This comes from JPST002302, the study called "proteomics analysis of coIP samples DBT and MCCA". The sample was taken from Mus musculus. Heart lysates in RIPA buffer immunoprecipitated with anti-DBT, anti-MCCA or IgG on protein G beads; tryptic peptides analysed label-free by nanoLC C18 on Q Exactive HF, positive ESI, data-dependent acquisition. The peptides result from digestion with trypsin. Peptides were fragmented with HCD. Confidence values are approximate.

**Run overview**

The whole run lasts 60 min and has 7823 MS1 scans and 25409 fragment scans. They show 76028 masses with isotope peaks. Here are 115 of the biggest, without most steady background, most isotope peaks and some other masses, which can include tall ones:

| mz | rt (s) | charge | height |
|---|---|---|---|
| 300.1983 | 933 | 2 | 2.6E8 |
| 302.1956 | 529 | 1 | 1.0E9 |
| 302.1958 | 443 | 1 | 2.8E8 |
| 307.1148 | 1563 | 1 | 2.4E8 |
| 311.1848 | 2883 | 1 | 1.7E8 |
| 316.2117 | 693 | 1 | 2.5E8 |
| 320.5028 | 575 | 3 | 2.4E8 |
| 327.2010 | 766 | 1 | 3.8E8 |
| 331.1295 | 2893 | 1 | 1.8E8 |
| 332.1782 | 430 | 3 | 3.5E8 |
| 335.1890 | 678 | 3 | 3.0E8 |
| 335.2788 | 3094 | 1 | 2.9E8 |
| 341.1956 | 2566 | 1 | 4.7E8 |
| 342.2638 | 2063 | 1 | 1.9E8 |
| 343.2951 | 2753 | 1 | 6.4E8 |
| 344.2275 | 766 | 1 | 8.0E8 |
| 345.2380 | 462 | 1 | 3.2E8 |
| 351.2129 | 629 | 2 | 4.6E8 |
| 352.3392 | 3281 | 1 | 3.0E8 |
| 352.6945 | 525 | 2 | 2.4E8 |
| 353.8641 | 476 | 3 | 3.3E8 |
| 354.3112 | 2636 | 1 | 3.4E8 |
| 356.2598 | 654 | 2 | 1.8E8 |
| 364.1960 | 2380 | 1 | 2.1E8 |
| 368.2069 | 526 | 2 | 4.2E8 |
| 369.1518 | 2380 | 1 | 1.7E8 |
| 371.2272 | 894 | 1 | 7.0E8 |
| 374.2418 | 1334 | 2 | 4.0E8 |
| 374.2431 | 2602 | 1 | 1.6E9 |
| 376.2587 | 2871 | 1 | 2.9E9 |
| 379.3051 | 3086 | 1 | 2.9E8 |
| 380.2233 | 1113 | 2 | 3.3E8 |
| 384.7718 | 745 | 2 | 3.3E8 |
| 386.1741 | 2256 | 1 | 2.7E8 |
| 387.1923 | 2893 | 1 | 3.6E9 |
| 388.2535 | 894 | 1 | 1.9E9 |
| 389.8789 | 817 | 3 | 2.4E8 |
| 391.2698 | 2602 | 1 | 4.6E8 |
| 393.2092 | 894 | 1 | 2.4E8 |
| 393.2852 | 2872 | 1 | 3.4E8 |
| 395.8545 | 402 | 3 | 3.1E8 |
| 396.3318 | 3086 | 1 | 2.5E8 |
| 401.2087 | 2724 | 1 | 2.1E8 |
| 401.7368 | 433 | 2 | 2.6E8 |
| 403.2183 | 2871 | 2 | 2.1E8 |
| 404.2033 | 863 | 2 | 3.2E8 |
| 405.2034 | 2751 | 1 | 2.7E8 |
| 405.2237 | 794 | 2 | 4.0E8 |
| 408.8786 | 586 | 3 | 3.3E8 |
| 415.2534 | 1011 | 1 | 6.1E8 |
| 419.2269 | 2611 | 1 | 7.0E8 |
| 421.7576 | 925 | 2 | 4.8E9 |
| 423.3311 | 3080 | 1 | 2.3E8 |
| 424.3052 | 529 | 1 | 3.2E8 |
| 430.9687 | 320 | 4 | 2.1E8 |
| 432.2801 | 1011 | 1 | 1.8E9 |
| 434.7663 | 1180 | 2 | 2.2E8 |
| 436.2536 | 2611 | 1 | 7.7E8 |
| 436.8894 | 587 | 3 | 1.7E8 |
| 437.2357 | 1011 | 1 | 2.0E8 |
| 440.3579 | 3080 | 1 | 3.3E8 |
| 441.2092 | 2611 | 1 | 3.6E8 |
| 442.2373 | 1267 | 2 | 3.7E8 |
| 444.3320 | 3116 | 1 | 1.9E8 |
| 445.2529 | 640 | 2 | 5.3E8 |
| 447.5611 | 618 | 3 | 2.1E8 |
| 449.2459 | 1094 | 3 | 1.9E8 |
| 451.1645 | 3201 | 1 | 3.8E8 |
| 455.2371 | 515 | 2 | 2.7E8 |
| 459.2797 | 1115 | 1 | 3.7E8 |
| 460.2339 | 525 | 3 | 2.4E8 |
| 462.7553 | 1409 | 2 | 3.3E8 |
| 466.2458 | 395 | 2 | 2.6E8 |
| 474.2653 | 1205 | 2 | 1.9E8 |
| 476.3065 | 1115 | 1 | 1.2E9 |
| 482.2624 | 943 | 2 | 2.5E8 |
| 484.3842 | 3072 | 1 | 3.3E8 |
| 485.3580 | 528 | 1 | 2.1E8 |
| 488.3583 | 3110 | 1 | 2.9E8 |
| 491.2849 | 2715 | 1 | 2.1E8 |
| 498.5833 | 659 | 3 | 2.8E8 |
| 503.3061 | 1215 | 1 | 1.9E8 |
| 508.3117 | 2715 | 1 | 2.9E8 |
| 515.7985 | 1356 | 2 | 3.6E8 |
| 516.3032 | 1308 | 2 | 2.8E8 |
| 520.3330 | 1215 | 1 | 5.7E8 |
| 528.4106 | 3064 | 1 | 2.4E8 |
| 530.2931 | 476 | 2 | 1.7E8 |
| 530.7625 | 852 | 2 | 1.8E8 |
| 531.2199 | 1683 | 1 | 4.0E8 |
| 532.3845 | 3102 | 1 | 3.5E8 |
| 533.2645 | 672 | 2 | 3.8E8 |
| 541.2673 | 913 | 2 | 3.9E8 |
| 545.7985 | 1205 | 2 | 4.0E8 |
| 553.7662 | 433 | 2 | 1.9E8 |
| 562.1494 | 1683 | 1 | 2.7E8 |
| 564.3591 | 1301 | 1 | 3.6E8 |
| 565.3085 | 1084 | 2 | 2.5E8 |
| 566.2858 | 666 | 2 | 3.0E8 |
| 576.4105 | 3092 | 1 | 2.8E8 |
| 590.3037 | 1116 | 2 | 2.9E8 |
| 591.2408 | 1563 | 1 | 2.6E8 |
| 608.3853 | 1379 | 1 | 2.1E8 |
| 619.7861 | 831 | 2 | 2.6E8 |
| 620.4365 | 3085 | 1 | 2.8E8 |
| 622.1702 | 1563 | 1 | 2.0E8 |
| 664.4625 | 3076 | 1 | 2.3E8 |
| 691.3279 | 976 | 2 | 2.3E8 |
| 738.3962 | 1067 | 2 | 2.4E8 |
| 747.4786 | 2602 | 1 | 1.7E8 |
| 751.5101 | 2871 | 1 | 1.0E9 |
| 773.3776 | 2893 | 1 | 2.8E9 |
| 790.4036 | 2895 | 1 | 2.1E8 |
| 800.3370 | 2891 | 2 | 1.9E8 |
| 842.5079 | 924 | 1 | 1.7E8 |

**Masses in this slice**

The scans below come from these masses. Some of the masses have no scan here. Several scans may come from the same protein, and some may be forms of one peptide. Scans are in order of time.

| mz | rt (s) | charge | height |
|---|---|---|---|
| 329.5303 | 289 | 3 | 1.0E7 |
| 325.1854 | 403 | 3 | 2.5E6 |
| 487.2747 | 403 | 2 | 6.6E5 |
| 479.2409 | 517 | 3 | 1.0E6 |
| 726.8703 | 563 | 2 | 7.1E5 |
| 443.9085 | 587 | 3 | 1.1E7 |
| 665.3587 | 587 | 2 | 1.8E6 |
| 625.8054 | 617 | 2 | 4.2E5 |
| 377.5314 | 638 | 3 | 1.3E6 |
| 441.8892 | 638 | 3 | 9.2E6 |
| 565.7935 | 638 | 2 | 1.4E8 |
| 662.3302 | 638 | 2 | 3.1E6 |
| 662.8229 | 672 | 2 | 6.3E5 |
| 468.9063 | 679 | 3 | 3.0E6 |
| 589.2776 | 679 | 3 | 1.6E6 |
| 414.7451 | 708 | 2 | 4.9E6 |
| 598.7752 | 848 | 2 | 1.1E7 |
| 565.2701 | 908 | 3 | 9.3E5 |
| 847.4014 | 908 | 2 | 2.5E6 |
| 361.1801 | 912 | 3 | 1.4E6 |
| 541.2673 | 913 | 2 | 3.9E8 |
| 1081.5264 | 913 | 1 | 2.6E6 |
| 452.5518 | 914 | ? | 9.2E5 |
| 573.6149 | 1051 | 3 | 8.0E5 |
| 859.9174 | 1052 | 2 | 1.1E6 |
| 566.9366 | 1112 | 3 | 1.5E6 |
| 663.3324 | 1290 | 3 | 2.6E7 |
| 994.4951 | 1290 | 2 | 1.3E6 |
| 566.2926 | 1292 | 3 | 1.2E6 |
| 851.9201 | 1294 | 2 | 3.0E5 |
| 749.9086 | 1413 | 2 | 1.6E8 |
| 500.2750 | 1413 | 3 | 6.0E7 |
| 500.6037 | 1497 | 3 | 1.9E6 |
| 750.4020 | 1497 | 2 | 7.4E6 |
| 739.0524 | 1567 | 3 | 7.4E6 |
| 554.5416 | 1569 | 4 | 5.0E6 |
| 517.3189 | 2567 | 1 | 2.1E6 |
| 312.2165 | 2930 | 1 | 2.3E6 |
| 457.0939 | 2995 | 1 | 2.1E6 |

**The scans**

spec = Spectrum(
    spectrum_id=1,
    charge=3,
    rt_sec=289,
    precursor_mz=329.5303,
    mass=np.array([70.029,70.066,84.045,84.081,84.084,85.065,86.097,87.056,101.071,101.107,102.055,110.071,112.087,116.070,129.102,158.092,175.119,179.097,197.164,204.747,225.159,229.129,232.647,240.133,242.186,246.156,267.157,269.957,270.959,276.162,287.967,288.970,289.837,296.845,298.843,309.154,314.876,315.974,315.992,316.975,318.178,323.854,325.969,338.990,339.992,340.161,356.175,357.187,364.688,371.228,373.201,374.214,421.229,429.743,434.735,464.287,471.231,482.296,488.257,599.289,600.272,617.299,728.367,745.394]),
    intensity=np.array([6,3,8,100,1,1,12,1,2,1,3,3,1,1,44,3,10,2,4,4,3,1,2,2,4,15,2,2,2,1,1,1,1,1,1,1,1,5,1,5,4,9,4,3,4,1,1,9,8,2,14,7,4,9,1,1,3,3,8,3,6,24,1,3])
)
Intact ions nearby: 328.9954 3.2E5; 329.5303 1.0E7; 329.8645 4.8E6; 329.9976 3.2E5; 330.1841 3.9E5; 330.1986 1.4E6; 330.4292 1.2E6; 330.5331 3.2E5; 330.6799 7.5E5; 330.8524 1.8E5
Explained peaks:
* 175.119 = y1
* 246.156 = y2
* 374.214 = y3
* 488.257 = y4
* 617.299 = y5
* 309.154 = y5²⁺
* 745.394 = y6
* 373.201 = y6²⁺
* 429.743 = y7²⁺
* 242.186 = b2
* 158.092 = y1-NH3
* 229.129 = y2-NH3
* 357.187 = y3-NH3
* 179.097 = y3-NH3²⁺
* 471.231 = y4-NH3
* 599.289 = y5-H2O
* 600.272 = y5-NH3
* 728.367 = y6-NH3
* 364.688 = y6-NH3²⁺
* 421.229 = y7-NH3²⁺
* 225.159 = b2-NH3
* 482.296 = b4-NH3
* 101.107 = a1
* 323.854 = parent-NH3³⁺
* 371.228 = int LKE
* 84.045 = Imm-E-H2O
* 84.081 = Imm-K-NH3
* 86.097 = Imm-L/I
* 87.056 = Imm-N
* 101.071 = Imm-Q
* 102.055 = Imm-E
* 112.087 = Imm-R-NH3
Proposed sequence: KLKENQAR - 99%

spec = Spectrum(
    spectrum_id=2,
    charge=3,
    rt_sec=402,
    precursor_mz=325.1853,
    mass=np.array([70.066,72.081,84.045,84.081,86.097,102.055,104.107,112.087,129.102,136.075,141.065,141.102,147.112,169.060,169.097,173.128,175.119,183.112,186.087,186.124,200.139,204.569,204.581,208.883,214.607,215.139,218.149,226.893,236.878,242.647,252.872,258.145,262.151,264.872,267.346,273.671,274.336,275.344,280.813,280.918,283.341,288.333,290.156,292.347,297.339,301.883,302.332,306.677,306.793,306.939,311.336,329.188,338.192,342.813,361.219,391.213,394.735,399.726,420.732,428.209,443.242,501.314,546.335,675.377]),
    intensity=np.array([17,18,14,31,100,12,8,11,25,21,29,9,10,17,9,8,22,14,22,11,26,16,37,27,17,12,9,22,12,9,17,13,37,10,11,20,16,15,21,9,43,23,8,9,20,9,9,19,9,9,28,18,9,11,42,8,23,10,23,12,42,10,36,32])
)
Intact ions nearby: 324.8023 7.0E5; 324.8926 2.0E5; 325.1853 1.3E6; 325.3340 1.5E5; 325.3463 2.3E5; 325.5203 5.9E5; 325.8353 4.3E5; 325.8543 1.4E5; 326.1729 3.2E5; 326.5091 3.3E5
Explained peaks:
* 175.119 = y1
* 262.151 = y2
* 361.219 = y3
* 546.335 = y4
* 273.671 = y4²⁺
* 675.377 = y5
* 338.192 = y5²⁺
* 394.735 = y6²⁺
* 186.087 = b2
* 428.209 = b4
* 329.188 = y5-H2O²⁺
* 443.242 = y7-NH3²⁺
* 169.060 = b2-NH3
* 391.213 = b7-H2O²⁺
* 72.081 = Imm-V
* 84.045 = Imm-E-H2O
* 86.097 = Imm-L/I
* 102.055 = Imm-E
* 112.087 = Imm-R-NH3
Proposed sequence: ANLEK[Carbamidomethyl]VSR - 90%

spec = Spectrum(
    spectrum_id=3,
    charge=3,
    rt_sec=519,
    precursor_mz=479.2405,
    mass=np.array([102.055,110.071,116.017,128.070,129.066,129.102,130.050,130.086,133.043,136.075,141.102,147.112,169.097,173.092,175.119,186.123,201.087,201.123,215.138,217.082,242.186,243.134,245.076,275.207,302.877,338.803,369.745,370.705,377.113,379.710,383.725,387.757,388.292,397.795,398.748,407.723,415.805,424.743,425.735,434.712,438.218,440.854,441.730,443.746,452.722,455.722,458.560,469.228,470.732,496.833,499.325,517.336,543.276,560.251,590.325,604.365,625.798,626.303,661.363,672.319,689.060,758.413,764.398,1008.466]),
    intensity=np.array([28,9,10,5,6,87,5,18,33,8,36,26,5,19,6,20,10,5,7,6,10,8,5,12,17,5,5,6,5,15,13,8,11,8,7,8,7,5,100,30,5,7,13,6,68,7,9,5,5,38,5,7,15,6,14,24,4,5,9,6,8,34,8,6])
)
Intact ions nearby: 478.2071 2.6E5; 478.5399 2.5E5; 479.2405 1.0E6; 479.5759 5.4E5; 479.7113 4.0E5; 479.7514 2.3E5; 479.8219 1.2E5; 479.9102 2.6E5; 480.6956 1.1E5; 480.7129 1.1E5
Explained peaks:
* 147.112 = y1
* 275.207 = y2
* 388.292 = y3
* 517.336 = y4
* 604.365 = y5
* 764.398 = y6
* 1008.466 = y8
* 625.798 = y10²⁺
* 543.276 = b4
* 672.319 = b5
* 129.102 = y1-H2O
* 130.086 = y1-NH3
* 499.325 = y4-H2O
* 438.218 = y7-H2O²⁺
* 560.251 = y9-H2O²⁺
* 141.102 = b2-H2O²⁺
* 102.055 = Imm-E
* 133.043 = Imm-C(cam)
* 626.303 = y10²⁺ isotope
Proposed sequence: K[Carbamidomethyl]LEDEC[Carbamidomethyl]SELKK - 75% or something else - 25%

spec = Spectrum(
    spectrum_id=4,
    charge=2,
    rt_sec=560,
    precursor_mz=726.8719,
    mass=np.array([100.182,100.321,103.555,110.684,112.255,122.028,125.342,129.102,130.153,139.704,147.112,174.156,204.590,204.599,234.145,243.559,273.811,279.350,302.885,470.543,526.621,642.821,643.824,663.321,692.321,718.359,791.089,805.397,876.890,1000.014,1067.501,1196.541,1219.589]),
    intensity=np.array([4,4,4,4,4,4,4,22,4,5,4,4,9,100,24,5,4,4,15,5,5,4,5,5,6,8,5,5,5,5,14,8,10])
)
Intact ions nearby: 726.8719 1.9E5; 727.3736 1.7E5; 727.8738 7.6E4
Explained peaks:
* 147.112 = y1
* 234.145 = y2
* 692.321 = y6
* 805.397 = y7
* 1067.501 = y9
* 1196.541 = y10
* 1219.589 = b10
* 129.102 = y1-H2O
* 718.359 = parent-NH3²⁺
Proposed sequence: KKEFDISQQN[Deamidated]SK - 60% or KKEFDISQQ[Deamidated]NSK - 20% or KKEFDISQ[Deamidated]QNSK - 20%
Same sequence; the site is what is uncertain.

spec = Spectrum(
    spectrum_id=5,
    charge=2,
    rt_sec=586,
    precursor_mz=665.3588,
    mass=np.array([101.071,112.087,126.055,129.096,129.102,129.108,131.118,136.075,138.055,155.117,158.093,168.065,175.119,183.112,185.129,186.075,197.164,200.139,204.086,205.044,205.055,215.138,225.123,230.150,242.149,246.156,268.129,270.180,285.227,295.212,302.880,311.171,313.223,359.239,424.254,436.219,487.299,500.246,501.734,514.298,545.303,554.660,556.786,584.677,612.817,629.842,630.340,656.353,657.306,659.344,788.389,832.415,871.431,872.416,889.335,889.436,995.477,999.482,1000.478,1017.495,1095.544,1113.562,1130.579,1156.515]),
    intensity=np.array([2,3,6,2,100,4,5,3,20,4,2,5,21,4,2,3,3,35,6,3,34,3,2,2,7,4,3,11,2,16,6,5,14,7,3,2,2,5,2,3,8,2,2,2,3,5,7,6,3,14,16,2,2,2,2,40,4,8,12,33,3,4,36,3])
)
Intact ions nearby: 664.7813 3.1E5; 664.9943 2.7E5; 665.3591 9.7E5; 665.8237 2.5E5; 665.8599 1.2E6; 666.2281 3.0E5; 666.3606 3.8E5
Explained peaks:
* 175.119 = y1
* 246.156 = y2
* 359.239 = y3
* 545.303 = y5
* 659.344 = y6
* 788.389 = y7
* 889.436 = y8
* 1017.495 = y9
* 1130.579 = y10
* 629.842 = y11²⁺
* 200.139 = b2
* 313.223 = b3
* 158.093 = y1-NH3
* 871.431 = y8-H2O
* 872.416 = y8-NH3
* 436.219 = y8-H2O²⁺
* 999.482 = y9-H2O
* 500.246 = y9-H2O²⁺
* 556.786 = y10-H2O²⁺
* 183.112 = b2-NH3
* 295.212 = b3-H2O
* 424.254 = b4-NH3
* 285.227 = a3
* 656.353 = parent-H2O²⁺
* 185.129 = int LA
* 242.149 = int LQ
* 101.071 = Imm-Q
* 112.087 = Imm-R-NH3
* 630.340 = y11²⁺ isotope
Proposed sequence: AKLQTENGELAR - 99%

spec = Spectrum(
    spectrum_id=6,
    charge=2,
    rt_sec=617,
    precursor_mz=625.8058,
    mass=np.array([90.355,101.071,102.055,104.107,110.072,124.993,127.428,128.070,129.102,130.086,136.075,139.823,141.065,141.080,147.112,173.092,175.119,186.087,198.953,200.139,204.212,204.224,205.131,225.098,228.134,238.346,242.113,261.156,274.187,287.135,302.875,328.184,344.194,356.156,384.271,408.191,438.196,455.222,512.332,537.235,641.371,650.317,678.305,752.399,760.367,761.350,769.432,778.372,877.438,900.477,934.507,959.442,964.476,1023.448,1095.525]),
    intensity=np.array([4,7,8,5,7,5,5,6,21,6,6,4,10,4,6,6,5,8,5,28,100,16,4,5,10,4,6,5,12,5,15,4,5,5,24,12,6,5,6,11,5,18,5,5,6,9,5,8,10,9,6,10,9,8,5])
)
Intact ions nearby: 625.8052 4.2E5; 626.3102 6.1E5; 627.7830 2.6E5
Explained peaks:
* 147.112 = y1
* 261.156 = y2
* 408.191 = y3
* 537.235 = y4
* 650.317 = y5
* 778.372 = y6
* 877.438 = y7
* 964.476 = y8
* 186.087 = b3
* 287.135 = b4
* 129.102 = y1-H2O
* 130.086 = y1-NH3
* 344.194 = y3-CH4SO
* 760.367 = y6-H2O
* 761.350 = y6-NH3
* 900.477 = y8-CH4SO
* 356.156 = b5-H2O
* 455.222 = b6-H2O
* 101.071 = Imm-Q
* 102.055 = Imm-E
Proposed sequence: GGATSVQIEM[Oxidation]NK - 99%

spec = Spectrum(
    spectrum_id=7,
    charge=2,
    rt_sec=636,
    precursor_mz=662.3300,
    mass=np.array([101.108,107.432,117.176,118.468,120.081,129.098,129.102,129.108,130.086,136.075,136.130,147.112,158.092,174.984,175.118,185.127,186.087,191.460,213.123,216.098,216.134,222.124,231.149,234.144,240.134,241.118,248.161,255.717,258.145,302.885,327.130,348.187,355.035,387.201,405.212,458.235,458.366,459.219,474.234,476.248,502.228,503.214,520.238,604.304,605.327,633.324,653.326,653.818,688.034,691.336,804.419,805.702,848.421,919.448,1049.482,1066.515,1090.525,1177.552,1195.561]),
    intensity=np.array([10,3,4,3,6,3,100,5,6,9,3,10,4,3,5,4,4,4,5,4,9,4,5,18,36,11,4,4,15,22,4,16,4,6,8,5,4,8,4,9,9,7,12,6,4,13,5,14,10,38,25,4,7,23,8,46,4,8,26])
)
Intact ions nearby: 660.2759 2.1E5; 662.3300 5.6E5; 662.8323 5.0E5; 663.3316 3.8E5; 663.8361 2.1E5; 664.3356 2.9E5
Explained peaks:
* 147.112 = y1
* 234.144 = y2
* 348.187 = y3
* 476.248 = y4
* 604.304 = y5
* 691.336 = y6
* 804.419 = y7
* 919.448 = y8
* 1066.515 = y9
* 1195.561 = y10
* 258.145 = b2
* 405.212 = b3
* 520.238 = b4
* 633.324 = b5
* 848.421 = b7
* 1090.525 = b9
* 1177.552 = b10
* 129.102 = y1-H2O
* 130.086 = y1-NH3
* 216.134 = y2-H2O
* 458.235 = y4-H2O
* 459.219 = y4-NH3
* 1049.482 = y9-NH3
* 240.134 = b2-H2O
* 241.118 = b2-NH3
* 387.201 = b3-H2O
* 502.228 = b4-H2O
* 503.214 = b4-NH3
* 101.108 = a1
* 605.327 = a5
* 653.326 = parent-H2O²⁺
* 653.818 = parent-NH3²⁺
* 216.098 = int SQ
* 120.081 = Imm-F
Proposed sequence: KEFDISQQNSK - 99%

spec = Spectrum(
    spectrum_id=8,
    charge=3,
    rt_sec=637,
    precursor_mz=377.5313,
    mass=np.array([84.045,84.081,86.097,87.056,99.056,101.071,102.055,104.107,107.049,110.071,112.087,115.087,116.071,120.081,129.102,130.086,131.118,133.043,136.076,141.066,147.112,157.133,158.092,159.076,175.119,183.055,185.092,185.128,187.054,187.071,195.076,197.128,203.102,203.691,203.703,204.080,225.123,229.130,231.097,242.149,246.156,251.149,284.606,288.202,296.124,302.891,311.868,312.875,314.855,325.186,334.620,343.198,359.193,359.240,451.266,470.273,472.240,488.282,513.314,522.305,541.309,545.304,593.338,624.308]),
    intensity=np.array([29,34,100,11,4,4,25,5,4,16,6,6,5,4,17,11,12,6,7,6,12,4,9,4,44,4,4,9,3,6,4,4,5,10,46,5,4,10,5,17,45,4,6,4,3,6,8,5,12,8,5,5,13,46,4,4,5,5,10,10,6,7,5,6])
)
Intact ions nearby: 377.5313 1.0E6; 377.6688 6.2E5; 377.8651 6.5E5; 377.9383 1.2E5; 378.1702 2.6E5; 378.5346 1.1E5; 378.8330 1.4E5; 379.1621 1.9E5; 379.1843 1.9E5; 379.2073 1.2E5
Against scan 5, this peptide measures about 199.13 Da lighter. Shared peaks include that scan's y1, y2, y3 and y5.
Explained peaks:
* 175.119 = y1
* 246.156 = y2
* 359.240 = y3
* 488.282 = y4
* 545.304 = y5
* 242.149 = b2
* 343.198 = b3
* 472.240 = b4
* 158.092 = y1-NH3
* 229.130 = y2-NH3
* 470.273 = y4-H2O
* 225.123 = b2-NH3
* 325.186 = b3-H2O
* 157.133 = int LA-CO
* 159.076 = int GE-CO
* 185.128 = int LA
* 187.071 = int GE
* 203.102 = int TE-CO
* 231.097 = int TE
* 84.045 = Imm-E-H2O
* 86.097 = Imm-L/I
* 87.056 = Imm-N
* 101.071 = Imm-Q
* 102.055 = Imm-E
* 112.087 = Imm-R-NH3
Proposed sequence: LQTENGELAR - 99%

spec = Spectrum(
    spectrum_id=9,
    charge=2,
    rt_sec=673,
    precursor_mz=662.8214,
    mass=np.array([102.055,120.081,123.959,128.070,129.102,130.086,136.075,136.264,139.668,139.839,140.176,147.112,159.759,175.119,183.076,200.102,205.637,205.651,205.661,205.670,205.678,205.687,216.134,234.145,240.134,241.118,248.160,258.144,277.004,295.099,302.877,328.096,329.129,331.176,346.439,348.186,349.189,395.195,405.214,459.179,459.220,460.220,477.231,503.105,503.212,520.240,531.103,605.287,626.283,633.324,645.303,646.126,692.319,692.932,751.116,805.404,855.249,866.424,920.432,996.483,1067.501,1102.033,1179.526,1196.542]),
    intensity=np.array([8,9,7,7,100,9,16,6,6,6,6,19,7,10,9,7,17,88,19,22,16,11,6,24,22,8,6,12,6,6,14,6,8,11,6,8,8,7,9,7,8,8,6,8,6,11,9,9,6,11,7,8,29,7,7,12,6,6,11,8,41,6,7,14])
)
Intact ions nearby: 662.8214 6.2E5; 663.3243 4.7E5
Against scan 7, this peptide measures about 0.98 Da heavier. Recurring here: scan 7's b2, b3, b4, b5, y1, y2 and y3. Moved by the same mass: scan 7's y4 to 477.231, y5 to 605.287, y6 to 692.319, y7 to 805.404, y8 to 920.432.
Explained peaks:
* 147.112 = y1
* 234.145 = y2
* 348.186 = y3
* 477.231 = y4
* 605.287 = y5
* 692.319 = y6
* 805.404 = y7
* 920.432 = y8
* 1067.501 = y9
* 1196.542 = y10
* 258.144 = b2
* 405.214 = b3
* 520.240 = b4
* 633.324 = b5
* 129.102 = y1-H2O
* 130.086 = y1-NH3
* 216.134 = y2-H2O
* 459.220 = y4-H2O
* 1179.526 = y10-NH3
* 240.134 = b2-H2O
* 241.118 = b2-NH3
* 503.212 = b4-NH3
* 102.055 = Imm-E
* 120.081 = Imm-F
Proposed sequence: KEFDISQQ[Deamidated]NSK - 75% or KEFDISQ[Deamidated]QNSK - 15% or KEFDISQQN[Deamidated]SK - 10%
Same sequence; the site is what is uncertain.

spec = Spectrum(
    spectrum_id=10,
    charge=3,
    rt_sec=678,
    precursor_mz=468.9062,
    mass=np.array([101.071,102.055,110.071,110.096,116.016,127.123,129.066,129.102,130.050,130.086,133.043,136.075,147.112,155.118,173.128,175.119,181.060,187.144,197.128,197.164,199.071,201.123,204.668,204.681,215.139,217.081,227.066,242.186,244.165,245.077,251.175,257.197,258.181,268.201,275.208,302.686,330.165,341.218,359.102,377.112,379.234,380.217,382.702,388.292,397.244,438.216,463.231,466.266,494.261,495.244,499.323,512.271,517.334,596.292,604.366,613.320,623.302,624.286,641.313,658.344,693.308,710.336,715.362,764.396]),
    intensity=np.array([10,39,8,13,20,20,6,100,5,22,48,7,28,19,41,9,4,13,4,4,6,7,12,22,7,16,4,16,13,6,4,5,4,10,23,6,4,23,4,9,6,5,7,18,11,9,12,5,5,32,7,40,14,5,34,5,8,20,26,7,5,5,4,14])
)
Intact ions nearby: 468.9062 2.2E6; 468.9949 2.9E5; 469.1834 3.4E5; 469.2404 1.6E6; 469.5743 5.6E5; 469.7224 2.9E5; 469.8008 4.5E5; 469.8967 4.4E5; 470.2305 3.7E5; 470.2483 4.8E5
Explained peaks:
* 147.112 = y1
* 275.208 = y2
* 388.292 = y3
* 517.334 = y4
* 604.366 = y5
* 302.686 = y5²⁺
* 764.396 = y6
* 382.702 = y6²⁺
* 155.118 = b1
* 268.201 = b2
* 397.244 = b3
* 512.271 = b4
* 641.313 = b5
* 129.102 = y1-H2O
* 130.086 = y1-NH3
* 257.197 = y2-H2O
* 258.181 = y2-NH3
* 499.323 = y4-H2O
* 438.216 = y7-H2O²⁺
* 251.175 = b2-NH3
* 379.234 = b3-H2O
* 380.217 = b3-NH3
* 494.261 = b4-H2O
* 495.244 = b4-NH3
* 623.302 = b5-H2O
* 624.286 = b5-NH3
* 127.123 = a1
* 613.320 = a5
* 463.231 = parent-NH3³⁺
* 199.071 = int SE-H2O
* 217.081 = int SE
* 227.066 = int ED-H2O
* 242.186 = int LK
* 245.077 = int ED
* 330.165 = int SEL
* 359.102 = int EC[Carbamidomethyl]S-H2O
* 377.112 = int EC[Carbamidomethyl]S
* 102.055 = Imm-E
* 133.043 = Imm-C(cam)
Proposed sequence: [Delta:H(2)C(2)]-KLEDEC[Carbamidomethyl]SELKK - 90%

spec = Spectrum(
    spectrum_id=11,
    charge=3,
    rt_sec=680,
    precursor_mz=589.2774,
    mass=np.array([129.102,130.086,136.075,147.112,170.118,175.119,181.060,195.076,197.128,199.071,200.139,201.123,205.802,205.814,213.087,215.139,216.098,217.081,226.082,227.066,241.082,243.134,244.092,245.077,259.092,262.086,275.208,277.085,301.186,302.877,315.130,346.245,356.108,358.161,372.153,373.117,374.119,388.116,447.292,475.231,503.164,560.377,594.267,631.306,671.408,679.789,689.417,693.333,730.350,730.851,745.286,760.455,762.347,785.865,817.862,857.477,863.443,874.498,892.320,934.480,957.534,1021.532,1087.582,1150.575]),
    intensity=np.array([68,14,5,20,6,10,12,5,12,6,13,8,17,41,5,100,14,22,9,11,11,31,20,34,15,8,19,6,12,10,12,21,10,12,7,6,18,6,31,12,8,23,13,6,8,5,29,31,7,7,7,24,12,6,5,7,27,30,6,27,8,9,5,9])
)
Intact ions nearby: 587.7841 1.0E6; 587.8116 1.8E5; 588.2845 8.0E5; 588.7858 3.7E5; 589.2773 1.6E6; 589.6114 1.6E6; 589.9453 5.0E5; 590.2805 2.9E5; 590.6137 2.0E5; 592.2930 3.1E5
Explained peaks:
* 147.112 = y1
* 275.208 = y2
* 346.245 = y3
* 447.292 = y4
* 560.377 = y5
* 689.417 = y6
* 760.455 = y7
* 874.498 = y8
* 1021.532 = y9
* 1150.575 = y10
* 762.347 = y13²⁺
* 243.134 = b2
* 358.161 = b3
* 745.286 = b6
* 892.320 = b7
* 129.102 = y1-H2O
* 130.086 = y1-NH3
* 671.408 = y6-H2O
* 857.477 = y8-NH3
* 957.534 = y9-CH4SO
* 631.306 = y11-H2O²⁺
* 730.350 = y13-CH4SO²⁺
* 817.862 = y14-H2O²⁺
* 215.139 = a2
* 200.139 = int AK
* 217.081 = int ED-CO
* 227.066 = int ED-H2O
* 241.082 = int EE-H2O
* 245.077 = int ED
* 259.092 = int EE
* 262.086 = int M[Oxidation]N
* 277.085 = int EM[Oxidation]
* 301.186 = int TAK
* 315.130 = int NAE
* 356.108 = int EDE-H2O
* 374.119 = int EDE
* 503.164 = int EDEE
* 730.851 = y13-CH4SO²⁺ isotope
Proposed sequence: LEDEEEM[Oxidation]NAELTAKK - 99%

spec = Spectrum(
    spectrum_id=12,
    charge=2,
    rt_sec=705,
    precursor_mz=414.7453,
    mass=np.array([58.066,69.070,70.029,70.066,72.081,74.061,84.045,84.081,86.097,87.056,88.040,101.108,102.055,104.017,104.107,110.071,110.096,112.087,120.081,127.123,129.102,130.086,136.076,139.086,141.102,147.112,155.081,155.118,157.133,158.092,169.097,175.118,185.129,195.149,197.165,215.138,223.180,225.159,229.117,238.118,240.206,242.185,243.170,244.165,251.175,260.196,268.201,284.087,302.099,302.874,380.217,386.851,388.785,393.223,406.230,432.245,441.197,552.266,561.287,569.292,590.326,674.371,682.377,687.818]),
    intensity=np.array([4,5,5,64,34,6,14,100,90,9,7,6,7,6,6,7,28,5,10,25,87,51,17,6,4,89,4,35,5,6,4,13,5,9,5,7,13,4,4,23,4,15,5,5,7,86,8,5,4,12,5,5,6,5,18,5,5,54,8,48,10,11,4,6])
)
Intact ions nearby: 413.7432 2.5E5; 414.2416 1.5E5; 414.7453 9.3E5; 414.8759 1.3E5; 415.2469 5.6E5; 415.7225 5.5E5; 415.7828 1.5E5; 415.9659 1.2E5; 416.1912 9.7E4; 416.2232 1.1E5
Explained peaks:
* 147.112 = y1
* 260.196 = y2
* 432.245 = y4
* 561.287 = y5
* 674.371 = y6
* 155.118 = b1
* 268.201 = b2
* 569.292 = b5
* 682.377 = b6
* 129.102 = y1-H2O
* 130.086 = y1-NH3
* 242.185 = y2-H2O
* 243.170 = y2-NH3
* 251.175 = b2-NH3
* 380.217 = b3-NH3
* 552.266 = b5-NH3
* 127.123 = a1
* 240.206 = a2
* 406.230 = parent-NH3²⁺
* 229.117 = int DL
* 284.087 = int EGD-H2O
* 302.099 = int EGD
* 84.045 = Imm-E-H2O
* 84.081 = Imm-K-NH3
* 86.097 = Imm-L/I
* 88.040 = Imm-D
* 101.108 = Imm-K
* 102.055 = Imm-E
Proposed sequence: [Delta:H(2)C(2)]-KLEGDLK - 90%

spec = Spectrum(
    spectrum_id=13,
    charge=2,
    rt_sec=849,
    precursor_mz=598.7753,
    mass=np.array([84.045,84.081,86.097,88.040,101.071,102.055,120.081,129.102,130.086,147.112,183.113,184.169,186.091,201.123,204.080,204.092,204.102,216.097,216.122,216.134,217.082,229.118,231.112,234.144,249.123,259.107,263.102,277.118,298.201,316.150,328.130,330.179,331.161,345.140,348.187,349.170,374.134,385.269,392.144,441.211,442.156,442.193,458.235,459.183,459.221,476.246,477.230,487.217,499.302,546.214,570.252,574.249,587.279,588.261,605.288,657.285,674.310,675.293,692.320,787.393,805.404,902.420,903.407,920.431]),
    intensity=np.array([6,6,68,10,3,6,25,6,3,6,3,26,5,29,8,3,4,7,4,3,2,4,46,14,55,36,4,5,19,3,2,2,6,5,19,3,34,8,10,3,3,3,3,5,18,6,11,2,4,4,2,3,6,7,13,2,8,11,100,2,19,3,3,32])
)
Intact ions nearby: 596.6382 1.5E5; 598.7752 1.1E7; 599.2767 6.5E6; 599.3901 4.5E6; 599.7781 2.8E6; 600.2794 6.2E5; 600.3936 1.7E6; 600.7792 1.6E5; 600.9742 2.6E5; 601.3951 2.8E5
Compared with scan 7, the neutral mass is about 127.11 Da lighter. Recurring here: that scan's y1, y2, y3 and y4.
Explained peaks:
* 147.112 = y1
* 234.144 = y2
* 348.187 = y3
* 476.246 = y4
* 605.288 = y5
* 692.320 = y6
* 805.404 = y7
* 920.431 = y8
* 277.118 = b2
* 392.144 = b3
* 129.102 = y1-H2O
* 130.086 = y1-NH3
* 216.134 = y2-H2O
* 330.179 = y3-H2O
* 331.161 = y3-NH3
* 458.235 = y4-H2O
* 459.221 = y4-NH3
* 587.279 = y5-H2O
* 588.261 = y5-NH3
* 674.310 = y6-H2O
* 675.293 = y6-NH3
* 787.393 = y7-H2O
* 902.420 = y8-H2O
* 903.407 = y8-NH3
* 259.107 = b2-H2O
* 374.134 = b3-H2O
* 487.217 = b4-H2O
* 574.249 = b5-H2O
* 102.055 = a1
* 249.123 = a2
* 183.113 = int IS-H2O
* 201.123 = int IS
* 217.082 = int SQ[Deamidated]
* 229.118 = int DI
* 263.102 = int FD
* 316.150 = int DIS
* 345.140 = int SQ[Deamidated]Q
* 459.183 = int SQ[Deamidated]QN
* 84.045 = Imm-E-H2O
* 84.081 = Imm-K-NH3
* 86.097 = Imm-L/I
* 88.040 = Imm-D
* 101.071 = Imm-Q
* 120.081 = Imm-F
Proposed sequence: EFDISQ[Deamidated]QNSK - 75% or EFDISQQ[Deamidated]NSK - 20%
Same sequence; the site is what is uncertain.

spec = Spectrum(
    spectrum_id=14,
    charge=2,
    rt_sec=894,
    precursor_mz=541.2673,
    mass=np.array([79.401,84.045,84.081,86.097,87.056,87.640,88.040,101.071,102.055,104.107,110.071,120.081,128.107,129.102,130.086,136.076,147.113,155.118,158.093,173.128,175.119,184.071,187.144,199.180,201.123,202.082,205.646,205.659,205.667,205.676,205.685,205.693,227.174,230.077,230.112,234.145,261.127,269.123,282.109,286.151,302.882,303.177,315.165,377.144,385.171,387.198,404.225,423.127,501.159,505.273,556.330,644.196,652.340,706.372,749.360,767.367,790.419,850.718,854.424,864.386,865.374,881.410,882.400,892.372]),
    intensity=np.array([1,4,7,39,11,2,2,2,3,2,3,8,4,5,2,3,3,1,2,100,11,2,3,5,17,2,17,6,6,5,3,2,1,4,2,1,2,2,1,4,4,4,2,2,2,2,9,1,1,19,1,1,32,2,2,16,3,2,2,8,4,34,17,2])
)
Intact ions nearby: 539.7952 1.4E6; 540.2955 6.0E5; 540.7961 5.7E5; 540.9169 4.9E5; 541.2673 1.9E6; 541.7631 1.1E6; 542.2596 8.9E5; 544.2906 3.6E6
Explained peaks:
* 175.119 = y1
* 303.177 = y2
* 404.225 = y3
* 505.273 = y4
* 652.340 = y5
* 767.367 = y6
* 881.410 = y7
* 201.123 = b2
* 315.165 = b3
* 158.093 = y1-NH3
* 286.151 = y2-NH3
* 387.198 = y3-NH3
* 749.360 = y6-H2O
* 864.386 = y7-NH3
* 173.128 = a2
* 202.082 = int ND-CO
* 230.077 = int ND
* 230.112 = int TQ
* 377.144 = int NDF
* 84.045 = Imm-Q-NH3
* 86.097 = Imm-L/I
* 87.056 = Imm-N
* 88.040 = Imm-D
* 101.071 = Imm-Q
* 120.081 = Imm-F
Proposed sequence: SLNDFTTQR - 99%

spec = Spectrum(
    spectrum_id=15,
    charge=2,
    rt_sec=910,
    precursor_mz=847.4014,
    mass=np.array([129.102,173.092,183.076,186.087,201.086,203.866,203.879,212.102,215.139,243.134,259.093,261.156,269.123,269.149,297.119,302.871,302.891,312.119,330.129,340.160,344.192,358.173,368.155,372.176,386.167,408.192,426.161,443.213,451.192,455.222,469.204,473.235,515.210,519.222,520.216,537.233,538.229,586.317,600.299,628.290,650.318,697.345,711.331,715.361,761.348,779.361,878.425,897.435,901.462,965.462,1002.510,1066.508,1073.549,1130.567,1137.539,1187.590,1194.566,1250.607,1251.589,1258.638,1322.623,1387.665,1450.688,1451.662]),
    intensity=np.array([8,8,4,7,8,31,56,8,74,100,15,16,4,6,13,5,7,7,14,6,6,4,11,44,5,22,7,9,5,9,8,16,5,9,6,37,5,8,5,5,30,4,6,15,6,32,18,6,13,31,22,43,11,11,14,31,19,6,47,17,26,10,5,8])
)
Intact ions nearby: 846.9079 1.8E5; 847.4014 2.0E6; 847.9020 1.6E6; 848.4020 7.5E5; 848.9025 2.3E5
Compared with scan 6, the neutral mass is about 443.19 Da heavier. Shared peaks include that scan's y2, y3, y4 and y5.
Explained peaks:
* 261.156 = y2
* 408.192 = y3
* 537.233 = y4
* 650.318 = y5
* 779.361 = y6
* 878.425 = y7
* 965.462 = y8
* 1066.508 = y9
* 1137.539 = y10
* 1194.566 = y11
* 1251.589 = y12
* 1322.623 = y13
* 1451.662 = y14
* 243.134 = b2
* 372.176 = b3
* 443.213 = b4
* 628.290 = b7
* 129.102 = y1-H2O
* 344.192 = y3-CH4SO
* 473.235 = y4-CH4SO
* 519.222 = y4-H2O
* 586.317 = y5-CH4SO
* 715.361 = y6-CH4SO
* 761.348 = y6-H2O
* 901.462 = y8-CH4SO
* 1002.510 = y9-CH4SO
* 1073.549 = y10-CH4SO
* 1130.567 = y11-CH4SO
* 1187.590 = y12-CH4SO
* 1387.665 = y14-CH4SO
* 711.331 = b8-H2O
* 897.435 = b10-H2O
* 215.139 = a2
* 600.299 = a7
* 173.092 = int AT
* 183.076 = int EA-H2O
* 186.087 = int AGG
* 201.086 = int EA
* 259.093 = int EE
* 312.119 = int EEA-H2O
* 330.129 = int EEA
Proposed sequence: LEEAGGATSVQ[Deamidated]IEM[Oxidation]NK - 99%

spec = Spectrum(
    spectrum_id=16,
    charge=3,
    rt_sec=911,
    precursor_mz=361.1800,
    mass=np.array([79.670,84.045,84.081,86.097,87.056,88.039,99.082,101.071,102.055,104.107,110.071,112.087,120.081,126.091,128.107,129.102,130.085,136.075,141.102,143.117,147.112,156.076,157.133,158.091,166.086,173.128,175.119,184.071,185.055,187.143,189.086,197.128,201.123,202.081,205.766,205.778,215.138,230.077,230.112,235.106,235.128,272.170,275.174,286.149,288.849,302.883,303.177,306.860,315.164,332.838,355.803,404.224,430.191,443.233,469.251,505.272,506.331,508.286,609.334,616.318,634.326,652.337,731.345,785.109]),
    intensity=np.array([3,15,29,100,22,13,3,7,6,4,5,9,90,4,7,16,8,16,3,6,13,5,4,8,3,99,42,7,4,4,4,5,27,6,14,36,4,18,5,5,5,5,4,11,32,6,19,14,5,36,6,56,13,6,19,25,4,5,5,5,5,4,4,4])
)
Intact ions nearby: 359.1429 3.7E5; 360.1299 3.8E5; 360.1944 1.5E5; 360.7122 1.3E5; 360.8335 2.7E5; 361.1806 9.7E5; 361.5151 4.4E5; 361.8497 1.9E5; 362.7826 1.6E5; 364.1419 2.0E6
Same neutral mass as scan 14, in a different charge state and at about the same time. Recurring here: that scan's b2, b3, y1, y2, y3, y4 and y5.
Explained peaks:
* 175.119 = y1
* 303.177 = y2
* 404.224 = y3
* 505.272 = y4
* 652.337 = y5
* 201.123 = b2
* 315.164 = b3
* 430.191 = b4
* 158.091 = y1-NH3
* 286.149 = y2-NH3
* 634.326 = y5-H2O
* 173.128 = a2
* 202.081 = int ND-CO
* 230.077 = int ND
* 230.112 = int TQ
* 84.045 = Imm-Q-NH3
* 86.097 = Imm-L/I
* 87.056 = Imm-N
* 88.039 = Imm-D
* 101.071 = Imm-Q
* 112.087 = Imm-R-NH3
* 120.081 = Imm-F
Proposed sequence: SLNDFTTQR - 99%

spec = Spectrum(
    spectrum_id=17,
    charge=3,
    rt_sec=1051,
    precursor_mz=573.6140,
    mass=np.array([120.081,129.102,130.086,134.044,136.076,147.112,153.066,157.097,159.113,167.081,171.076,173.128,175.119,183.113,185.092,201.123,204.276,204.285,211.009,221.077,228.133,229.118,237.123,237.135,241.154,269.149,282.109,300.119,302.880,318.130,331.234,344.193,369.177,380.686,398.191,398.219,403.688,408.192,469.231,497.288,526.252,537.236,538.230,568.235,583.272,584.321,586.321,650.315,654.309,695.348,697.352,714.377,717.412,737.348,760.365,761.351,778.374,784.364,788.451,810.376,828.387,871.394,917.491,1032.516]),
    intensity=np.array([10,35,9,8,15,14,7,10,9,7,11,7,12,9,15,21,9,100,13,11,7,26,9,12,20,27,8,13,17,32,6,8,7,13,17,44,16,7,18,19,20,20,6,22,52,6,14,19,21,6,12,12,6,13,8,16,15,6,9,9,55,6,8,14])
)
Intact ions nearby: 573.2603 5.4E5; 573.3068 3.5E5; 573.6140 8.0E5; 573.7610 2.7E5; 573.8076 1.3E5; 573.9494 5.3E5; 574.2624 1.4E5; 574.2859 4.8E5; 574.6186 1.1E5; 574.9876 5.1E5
Relative to scan 15, the neutral mass is about 25.03 Da heavier. Shared peaks include that scan's y3, y4 and y5.
Explained peaks:
* 147.112 = y1
* 408.192 = y3
* 537.236 = y4
* 650.315 = y5
* 778.374 = y6
* 269.149 = b2
* 398.191 = b3
* 469.231 = b4
* 526.252 = b5
* 583.272 = b6
* 654.309 = b7
* 129.102 = y1-H2O
* 130.086 = y1-NH3
* 344.193 = y3-CH4SO
* 586.321 = y5-CH4SO
* 714.377 = y6-CH4SO
* 760.365 = y6-H2O
* 761.351 = y6-NH3
* 380.686 = y6-H2O²⁺
* 737.348 = b8-H2O
* 241.154 = a2
Proposed sequence: [Delta:H(2)C(2)]-LEEAGGATSVQIEM[Oxidation]NK - 90%

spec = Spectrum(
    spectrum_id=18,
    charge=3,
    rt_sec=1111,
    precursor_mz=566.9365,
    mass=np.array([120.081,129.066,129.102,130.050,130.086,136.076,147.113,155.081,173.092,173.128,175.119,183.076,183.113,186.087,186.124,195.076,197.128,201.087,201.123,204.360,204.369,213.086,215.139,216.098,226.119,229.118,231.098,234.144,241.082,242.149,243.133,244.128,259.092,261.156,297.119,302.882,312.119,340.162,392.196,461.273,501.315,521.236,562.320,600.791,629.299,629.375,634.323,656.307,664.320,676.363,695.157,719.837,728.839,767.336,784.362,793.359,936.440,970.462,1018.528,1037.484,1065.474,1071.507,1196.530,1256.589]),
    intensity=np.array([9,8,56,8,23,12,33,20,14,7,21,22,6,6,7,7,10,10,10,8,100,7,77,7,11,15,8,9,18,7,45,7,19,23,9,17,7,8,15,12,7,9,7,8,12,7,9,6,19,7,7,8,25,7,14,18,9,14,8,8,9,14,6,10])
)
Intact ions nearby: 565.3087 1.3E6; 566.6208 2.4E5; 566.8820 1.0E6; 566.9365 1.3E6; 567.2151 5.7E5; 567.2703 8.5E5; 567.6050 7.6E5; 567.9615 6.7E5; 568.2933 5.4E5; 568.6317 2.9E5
Explained peaks: none
Proposed sequence: unknown

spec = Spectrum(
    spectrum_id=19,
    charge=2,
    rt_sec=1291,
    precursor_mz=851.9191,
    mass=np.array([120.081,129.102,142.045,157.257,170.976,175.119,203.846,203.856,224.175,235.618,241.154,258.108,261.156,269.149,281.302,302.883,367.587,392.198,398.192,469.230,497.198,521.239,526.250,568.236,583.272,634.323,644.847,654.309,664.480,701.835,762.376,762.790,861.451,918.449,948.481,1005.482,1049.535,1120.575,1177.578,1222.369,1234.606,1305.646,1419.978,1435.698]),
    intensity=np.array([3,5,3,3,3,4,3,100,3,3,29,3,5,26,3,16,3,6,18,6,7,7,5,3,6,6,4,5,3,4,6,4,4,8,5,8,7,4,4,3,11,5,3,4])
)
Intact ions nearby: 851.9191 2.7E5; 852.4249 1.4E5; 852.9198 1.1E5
Relative to scan 17, this peptide measures about 16.00 Da lighter. The peaks in common include scan 17's b2, b3, b4, b5, b6 and b7. Shifted by that mass: scan 17's y3 to 392.198, y4 to 521.239, y5 to 634.323, y6 to 762.376.
Explained peaks:
* 261.156 = y2
* 392.198 = y3
* 521.239 = y4
* 634.323 = y5
* 762.376 = y6
* 861.451 = y7
* 948.481 = y8
* 1049.535 = y9
* 1120.575 = y10
* 1177.578 = y11
* 1234.606 = y12
* 1305.646 = y13
* 269.149 = b2
* 398.192 = b3
* 469.230 = b4
* 526.250 = b5
* 583.272 = b6
* 654.309 = b7
* 129.102 = y1-H2O
* 241.154 = a2
* 258.108 = int EAG
Proposed sequence: [Delta:H(2)C(2)]-LEEAGGATSVQIEMNK - 90%

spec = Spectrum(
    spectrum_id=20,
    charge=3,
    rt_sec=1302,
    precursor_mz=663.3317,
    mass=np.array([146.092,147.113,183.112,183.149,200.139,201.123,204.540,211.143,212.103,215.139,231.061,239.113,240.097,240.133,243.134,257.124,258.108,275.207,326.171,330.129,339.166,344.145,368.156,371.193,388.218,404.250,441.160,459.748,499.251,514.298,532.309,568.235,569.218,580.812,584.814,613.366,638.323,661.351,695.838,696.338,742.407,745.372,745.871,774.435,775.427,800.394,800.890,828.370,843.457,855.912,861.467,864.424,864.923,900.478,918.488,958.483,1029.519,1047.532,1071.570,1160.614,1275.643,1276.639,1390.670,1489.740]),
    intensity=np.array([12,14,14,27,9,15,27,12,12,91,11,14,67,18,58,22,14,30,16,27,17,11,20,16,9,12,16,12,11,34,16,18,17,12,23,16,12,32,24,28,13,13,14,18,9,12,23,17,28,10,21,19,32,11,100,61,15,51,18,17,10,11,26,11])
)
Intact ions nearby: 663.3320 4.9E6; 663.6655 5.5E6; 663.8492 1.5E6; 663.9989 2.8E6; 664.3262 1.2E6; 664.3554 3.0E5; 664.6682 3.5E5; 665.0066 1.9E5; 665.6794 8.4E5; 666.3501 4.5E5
Explained peaks:
* 147.113 = y1
* 275.207 = y2
* 404.250 = y3
* 532.309 = y4
* 661.351 = y5
* 774.435 = y6
* 861.467 = y7
* 918.488 = y8
* 459.748 = y8²⁺
* 1047.532 = y9
* 1160.614 = y10
* 580.812 = y10²⁺
* 1275.643 = y11
* 638.323 = y11²⁺
* 1390.670 = y12
* 695.838 = y12²⁺
* 1489.740 = y13
* 745.372 = y13²⁺
* 243.134 = b2
* 371.193 = b3
* 499.251 = b4
* 828.370 = b7
* 514.298 = y4-H2O
* 843.457 = y7-H2O
* 900.478 = y8-H2O
* 1029.519 = y9-H2O
* 800.394 = y14-H2O²⁺
* 800.890 = y14-NH3²⁺
* 864.424 = y15-H2O²⁺
* 864.923 = y15-NH3²⁺
* 215.139 = a2
* 183.112 = int SL-H2O
* 201.123 = int SL
* 231.061 = int DD
* 240.097 = int EQ-H2O
* 257.124 = int QQ
* 258.108 = int EQ
* 330.129 = int VDD
* 344.145 = int DDL
* 696.338 = y12²⁺ isotope
* 745.871 = y13²⁺ isotope
* 1276.639 = y11 isotope
Proposed sequence: LEQQVDDLEGSLEQEKK - 99%

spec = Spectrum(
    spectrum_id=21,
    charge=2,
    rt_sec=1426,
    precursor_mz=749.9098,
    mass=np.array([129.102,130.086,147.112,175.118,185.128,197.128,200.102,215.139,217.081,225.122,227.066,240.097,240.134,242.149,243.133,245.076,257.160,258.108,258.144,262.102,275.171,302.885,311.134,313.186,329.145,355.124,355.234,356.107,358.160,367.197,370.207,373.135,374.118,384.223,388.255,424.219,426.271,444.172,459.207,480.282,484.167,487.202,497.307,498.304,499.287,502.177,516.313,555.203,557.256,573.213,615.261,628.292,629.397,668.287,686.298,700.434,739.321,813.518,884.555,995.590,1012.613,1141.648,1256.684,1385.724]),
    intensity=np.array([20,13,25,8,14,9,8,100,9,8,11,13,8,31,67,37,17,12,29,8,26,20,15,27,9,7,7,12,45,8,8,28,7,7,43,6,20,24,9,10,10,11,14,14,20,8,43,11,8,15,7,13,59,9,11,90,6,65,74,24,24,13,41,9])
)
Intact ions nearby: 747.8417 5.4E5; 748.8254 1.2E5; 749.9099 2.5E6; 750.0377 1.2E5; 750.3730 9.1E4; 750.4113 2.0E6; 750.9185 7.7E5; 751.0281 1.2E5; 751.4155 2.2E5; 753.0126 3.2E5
Explained peaks:
* 147.112 = y1
* 275.171 = y2
* 388.255 = y3
* 516.313 = y4
* 629.397 = y5
* 700.434 = y6
* 813.518 = y7
* 884.555 = y8
* 1012.613 = y9
* 1141.648 = y10
* 1256.684 = y11
* 1385.724 = y12
* 243.133 = b2
* 358.160 = b3
* 487.202 = b4
* 615.261 = b5
* 686.298 = b6
* 129.102 = y1-H2O
* 130.086 = y1-NH3
* 257.160 = y2-H2O
* 258.144 = y2-NH3
* 498.304 = y4-H2O
* 499.287 = y4-NH3
* 995.590 = y9-NH3
* 225.122 = b2-H2O
* 668.287 = b6-H2O
* 215.139 = a2
* 459.207 = a4
* 185.128 = int AL
* 200.102 = int QA
* 217.081 = int ED-CO
* 227.066 = int ED-H2O
* 240.097 = int EQ-H2O
* 242.149 = int LQ
* 245.076 = int ED
* 258.108 = int EQ
* 311.134 = int EQA-H2O
* 313.186 = int QAL
* 329.145 = int EQA
* 355.124 = int DEQ-H2O
* 355.234 = int LQL
* 356.107 = int EDE-H2O
* 370.207 = int QLQ
* 373.135 = int DEQ
* 374.118 = int EDE
* 384.223 = int QALA
* 426.271 = int LALQ
* 444.172 = int DEQA
* 502.177 = int EDEQ
Proposed sequence: IEDEQALALQLQK - 99%

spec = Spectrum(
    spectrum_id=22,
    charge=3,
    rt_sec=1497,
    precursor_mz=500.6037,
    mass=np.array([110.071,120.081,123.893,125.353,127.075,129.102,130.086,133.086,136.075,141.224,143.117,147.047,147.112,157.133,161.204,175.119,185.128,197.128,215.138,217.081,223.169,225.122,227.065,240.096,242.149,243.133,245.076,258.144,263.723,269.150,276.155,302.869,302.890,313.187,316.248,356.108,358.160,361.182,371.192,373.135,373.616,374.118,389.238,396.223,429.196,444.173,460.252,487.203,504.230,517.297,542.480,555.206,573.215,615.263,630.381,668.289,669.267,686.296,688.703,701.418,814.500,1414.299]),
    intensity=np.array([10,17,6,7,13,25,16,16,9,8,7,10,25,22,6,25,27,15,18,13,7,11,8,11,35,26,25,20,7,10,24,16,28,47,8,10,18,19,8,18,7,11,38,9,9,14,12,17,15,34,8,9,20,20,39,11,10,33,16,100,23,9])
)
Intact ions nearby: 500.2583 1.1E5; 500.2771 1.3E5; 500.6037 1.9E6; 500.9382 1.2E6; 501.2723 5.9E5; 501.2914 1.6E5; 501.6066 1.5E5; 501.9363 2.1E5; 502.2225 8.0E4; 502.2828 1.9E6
Compared with scan 21, this peptide measures about 0.98 Da heavier. The peaks in common include that scan's b2, b3, b4, b5, b6 and y1. Moved by the same mass: that scan's y2 to 276.155, y3 to 389.238, y4 to 517.297, y5 to 630.381, y6 to 701.418.
Explained peaks:
* 147.112 = y1
* 276.155 = y2
* 389.238 = y3
* 517.297 = y4
* 630.381 = y5
* 701.418 = y6
* 814.500 = y7
* 243.133 = b2
* 358.160 = b3
* 487.203 = b4
* 615.263 = b5
* 686.296 = b6
* 129.102 = y1-H2O
* 130.086 = y1-NH3
* 258.144 = y2-H2O
* 225.122 = b2-H2O
* 668.289 = b6-H2O
* 669.267 = b6-NH3
* 215.138 = a2
* 157.133 = int AL-CO
* 185.128 = int AL
* 217.081 = int ED-CO
* 227.065 = int ED-H2O
* 242.149 = int LQ
* 245.076 = int ED
* 313.187 = int QAL
* 356.108 = int EDE-H2O
* 371.192 = int QLQ[Deamidated]
* 373.135 = int DEQ
* 374.118 = int EDE
* 444.173 = int DEQA
Proposed sequence: IEDEQALALQLQ[Deamidated]K - 99%

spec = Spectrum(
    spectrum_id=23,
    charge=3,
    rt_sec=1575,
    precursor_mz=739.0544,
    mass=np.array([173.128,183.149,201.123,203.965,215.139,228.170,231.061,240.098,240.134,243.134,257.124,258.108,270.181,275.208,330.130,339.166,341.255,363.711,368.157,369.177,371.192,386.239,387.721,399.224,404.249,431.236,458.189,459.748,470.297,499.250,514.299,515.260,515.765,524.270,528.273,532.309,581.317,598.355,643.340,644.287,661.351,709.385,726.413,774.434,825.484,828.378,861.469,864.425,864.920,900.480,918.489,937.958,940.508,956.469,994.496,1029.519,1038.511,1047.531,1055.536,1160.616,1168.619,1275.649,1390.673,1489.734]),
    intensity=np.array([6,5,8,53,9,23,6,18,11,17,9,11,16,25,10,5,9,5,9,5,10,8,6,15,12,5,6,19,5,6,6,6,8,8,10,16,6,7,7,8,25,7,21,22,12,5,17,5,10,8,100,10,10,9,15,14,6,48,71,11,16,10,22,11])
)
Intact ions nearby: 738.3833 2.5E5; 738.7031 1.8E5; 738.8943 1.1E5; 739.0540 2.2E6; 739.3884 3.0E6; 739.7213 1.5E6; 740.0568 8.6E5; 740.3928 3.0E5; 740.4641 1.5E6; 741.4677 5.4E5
Relative to scan 20, the neutral mass is about 227.17 Da heavier. Recurring here: that scan's y7, y8, y8²⁺, y9, y10, y11, y12 and y13. Shifted by that mass: that scan's b2 to 470.297 (b4 here), b3 to 598.355 (b5 here), b4 to 726.413 (b6 here), b7 to 1055.536 (b9 here).
Explained peaks:
* 275.208 = y2
* 404.249 = y3
* 532.309 = y4
* 661.351 = y5
* 774.434 = y6
* 387.721 = y6²⁺
* 861.469 = y7
* 431.236 = y7²⁺
* 918.489 = y8
* 459.748 = y8²⁺
* 1047.531 = y9
* 524.270 = y9²⁺
* 1160.616 = y10
* 1275.649 = y11
* 1390.673 = y12
* 1489.734 = y13
* 937.958 = y16²⁺
* 994.496 = y17²⁺
* 228.170 = b2
* 341.255 = b3
* 470.297 = b4
* 598.355 = b5
* 726.413 = b6
* 363.711 = b6²⁺
* 825.484 = b7
* 940.508 = b8
* 1055.536 = b9
* 528.273 = b9²⁺
* 1168.619 = b10
* 386.239 = y3-H2O
* 514.299 = y4-H2O
* 643.340 = y5-H2O
* 900.480 = y8-H2O
* 1029.519 = y9-H2O
* 515.260 = y9-H2O²⁺
* 864.425 = y15-H2O²⁺
* 864.920 = y15-NH3²⁺
* 709.385 = b6-NH3
* 1038.511 = b9-NH3
* 173.128 = int SL-CO
* 201.123 = int SL
* 215.139 = int LE-CO
* 231.061 = int DD
* 240.098 = int EQ-H2O
* 243.134 = int LE
* 257.124 = int QQ
* 258.108 = int EQ
* 330.130 = int VDD
* 371.192 = int LEQ
* 458.189 = int QVDD
* 499.250 = int LEQQ
* 515.765 = y9-H2O²⁺ isotope
Proposed sequence: VKLEQQVDDLEGSLEQEKK - 99%

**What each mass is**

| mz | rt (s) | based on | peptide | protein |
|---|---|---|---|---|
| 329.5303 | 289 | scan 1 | KLKENQAR | Myh6 |
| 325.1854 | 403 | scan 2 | ANLEK[Carbamidomethyl]VSR | Myh6 |
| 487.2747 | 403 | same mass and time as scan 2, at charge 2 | ANLEK[Carbamidomethyl]VSR | Myh6 |
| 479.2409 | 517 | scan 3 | K[Carbamidomethyl]LEDEC[Carbamidomethyl]SELKK (uncertain) | Myh6 (or a close relative), if the peptide is right |
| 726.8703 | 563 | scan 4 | KKEFDISQQN[Deamidated]SK (site uncertain) | Myh6 |
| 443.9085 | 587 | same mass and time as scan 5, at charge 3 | AKLQTENGELAR | Myh6 |
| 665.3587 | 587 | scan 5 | AKLQTENGELAR | Myh6 |
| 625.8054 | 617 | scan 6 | GGATSVQIEM[Oxidation]NK | Myh6 (or a close relative) |
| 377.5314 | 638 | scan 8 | LQTENGELAR | Myh6 |
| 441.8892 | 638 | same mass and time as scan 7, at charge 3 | KEFDISQQNSK | Myh6 |
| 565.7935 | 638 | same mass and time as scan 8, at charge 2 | LQTENGELAR | Myh6 |
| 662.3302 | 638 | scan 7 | KEFDISQQNSK | Myh6 |
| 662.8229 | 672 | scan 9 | KEFDISQQ[Deamidated]NSK (site uncertain) | Myh6 |
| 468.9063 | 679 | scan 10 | [Delta:H(2)C(2)]-KLEDEC[Carbamidomethyl]SELKK | Myh6 (or a close relative) |
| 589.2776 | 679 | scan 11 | LEDEEEM[Oxidation]NAELTAKK | Myh6 (or a close relative) |
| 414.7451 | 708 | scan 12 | [Delta:H(2)C(2)]-KLEGDLK | Myh6 (or a close relative) |
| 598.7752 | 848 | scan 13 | EFDISQ[Deamidated]QNSK (site uncertain) | Myh6 |
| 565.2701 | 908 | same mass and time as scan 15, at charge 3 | LEEAGGATSVQ[Deamidated]IEM[Oxidation]NK | Myh6 (or a close relative) |
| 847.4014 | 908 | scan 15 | LEEAGGATSVQ[Deamidated]IEM[Oxidation]NK | Myh6 (or a close relative) |
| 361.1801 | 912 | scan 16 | SLNDFTTQR | Myh6 |
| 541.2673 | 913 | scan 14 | SLNDFTTQR | Myh6 |
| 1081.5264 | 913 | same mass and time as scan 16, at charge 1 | SLNDFTTQR | Myh6 |
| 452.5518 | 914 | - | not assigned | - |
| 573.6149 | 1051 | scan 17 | [Delta:H(2)C(2)]-LEEAGGATSVQIEM[Oxidation]NK | Myh6 (or a close relative) |
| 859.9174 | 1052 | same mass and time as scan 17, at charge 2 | [Delta:H(2)C(2)]-LEEAGGATSVQIEM[Oxidation]NK | Myh6 (or a close relative) |
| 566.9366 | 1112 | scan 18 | not assigned | - |
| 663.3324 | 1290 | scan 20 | LEQQVDDLEGSLEQEKK | Myh6 (or a close relative) |
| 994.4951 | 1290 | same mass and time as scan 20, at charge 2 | LEQQVDDLEGSLEQEKK | Myh6 (or a close relative) |
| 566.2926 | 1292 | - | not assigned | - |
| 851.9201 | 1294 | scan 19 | [Delta:H(2)C(2)]-LEEAGGATSVQIEMNK | Myh6 (or a close relative) |
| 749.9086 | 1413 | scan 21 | IEDEQALALQLQK | Myh6 |
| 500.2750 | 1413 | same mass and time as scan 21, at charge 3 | IEDEQALALQLQK | Myh6 |
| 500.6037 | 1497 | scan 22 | IEDEQALALQLQ[Deamidated]K | Myh6 |
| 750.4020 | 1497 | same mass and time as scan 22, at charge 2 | IEDEQALALQLQ[Deamidated]K | Myh6 |
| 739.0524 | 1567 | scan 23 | VKLEQQVDDLEGSLEQEKK | Myh6 (or a close relative) |
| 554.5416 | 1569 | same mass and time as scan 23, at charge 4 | VKLEQQVDDLEGSLEQEKK | Myh6 (or a close relative) |
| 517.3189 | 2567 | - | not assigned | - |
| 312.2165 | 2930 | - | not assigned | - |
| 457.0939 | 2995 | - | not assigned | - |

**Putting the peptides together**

- Scans 1, 2, 4, 5, 6, 7, 8, 9, 10, 11, 12, 13, 14, 15, 16, 17, 19, 20, 21, 22 and 23: 16 peptides of Myosin-6 (Myh6, Q02566). These scans cover residues 928-942, 944-954, 1027-1045, 1056-1062, 1084-1116, 1152-1167, 1245-1252 and 1271-1291 of its 1938 residues. 7 of the peptides could also come from a close relative. Scan 3 may belong here too.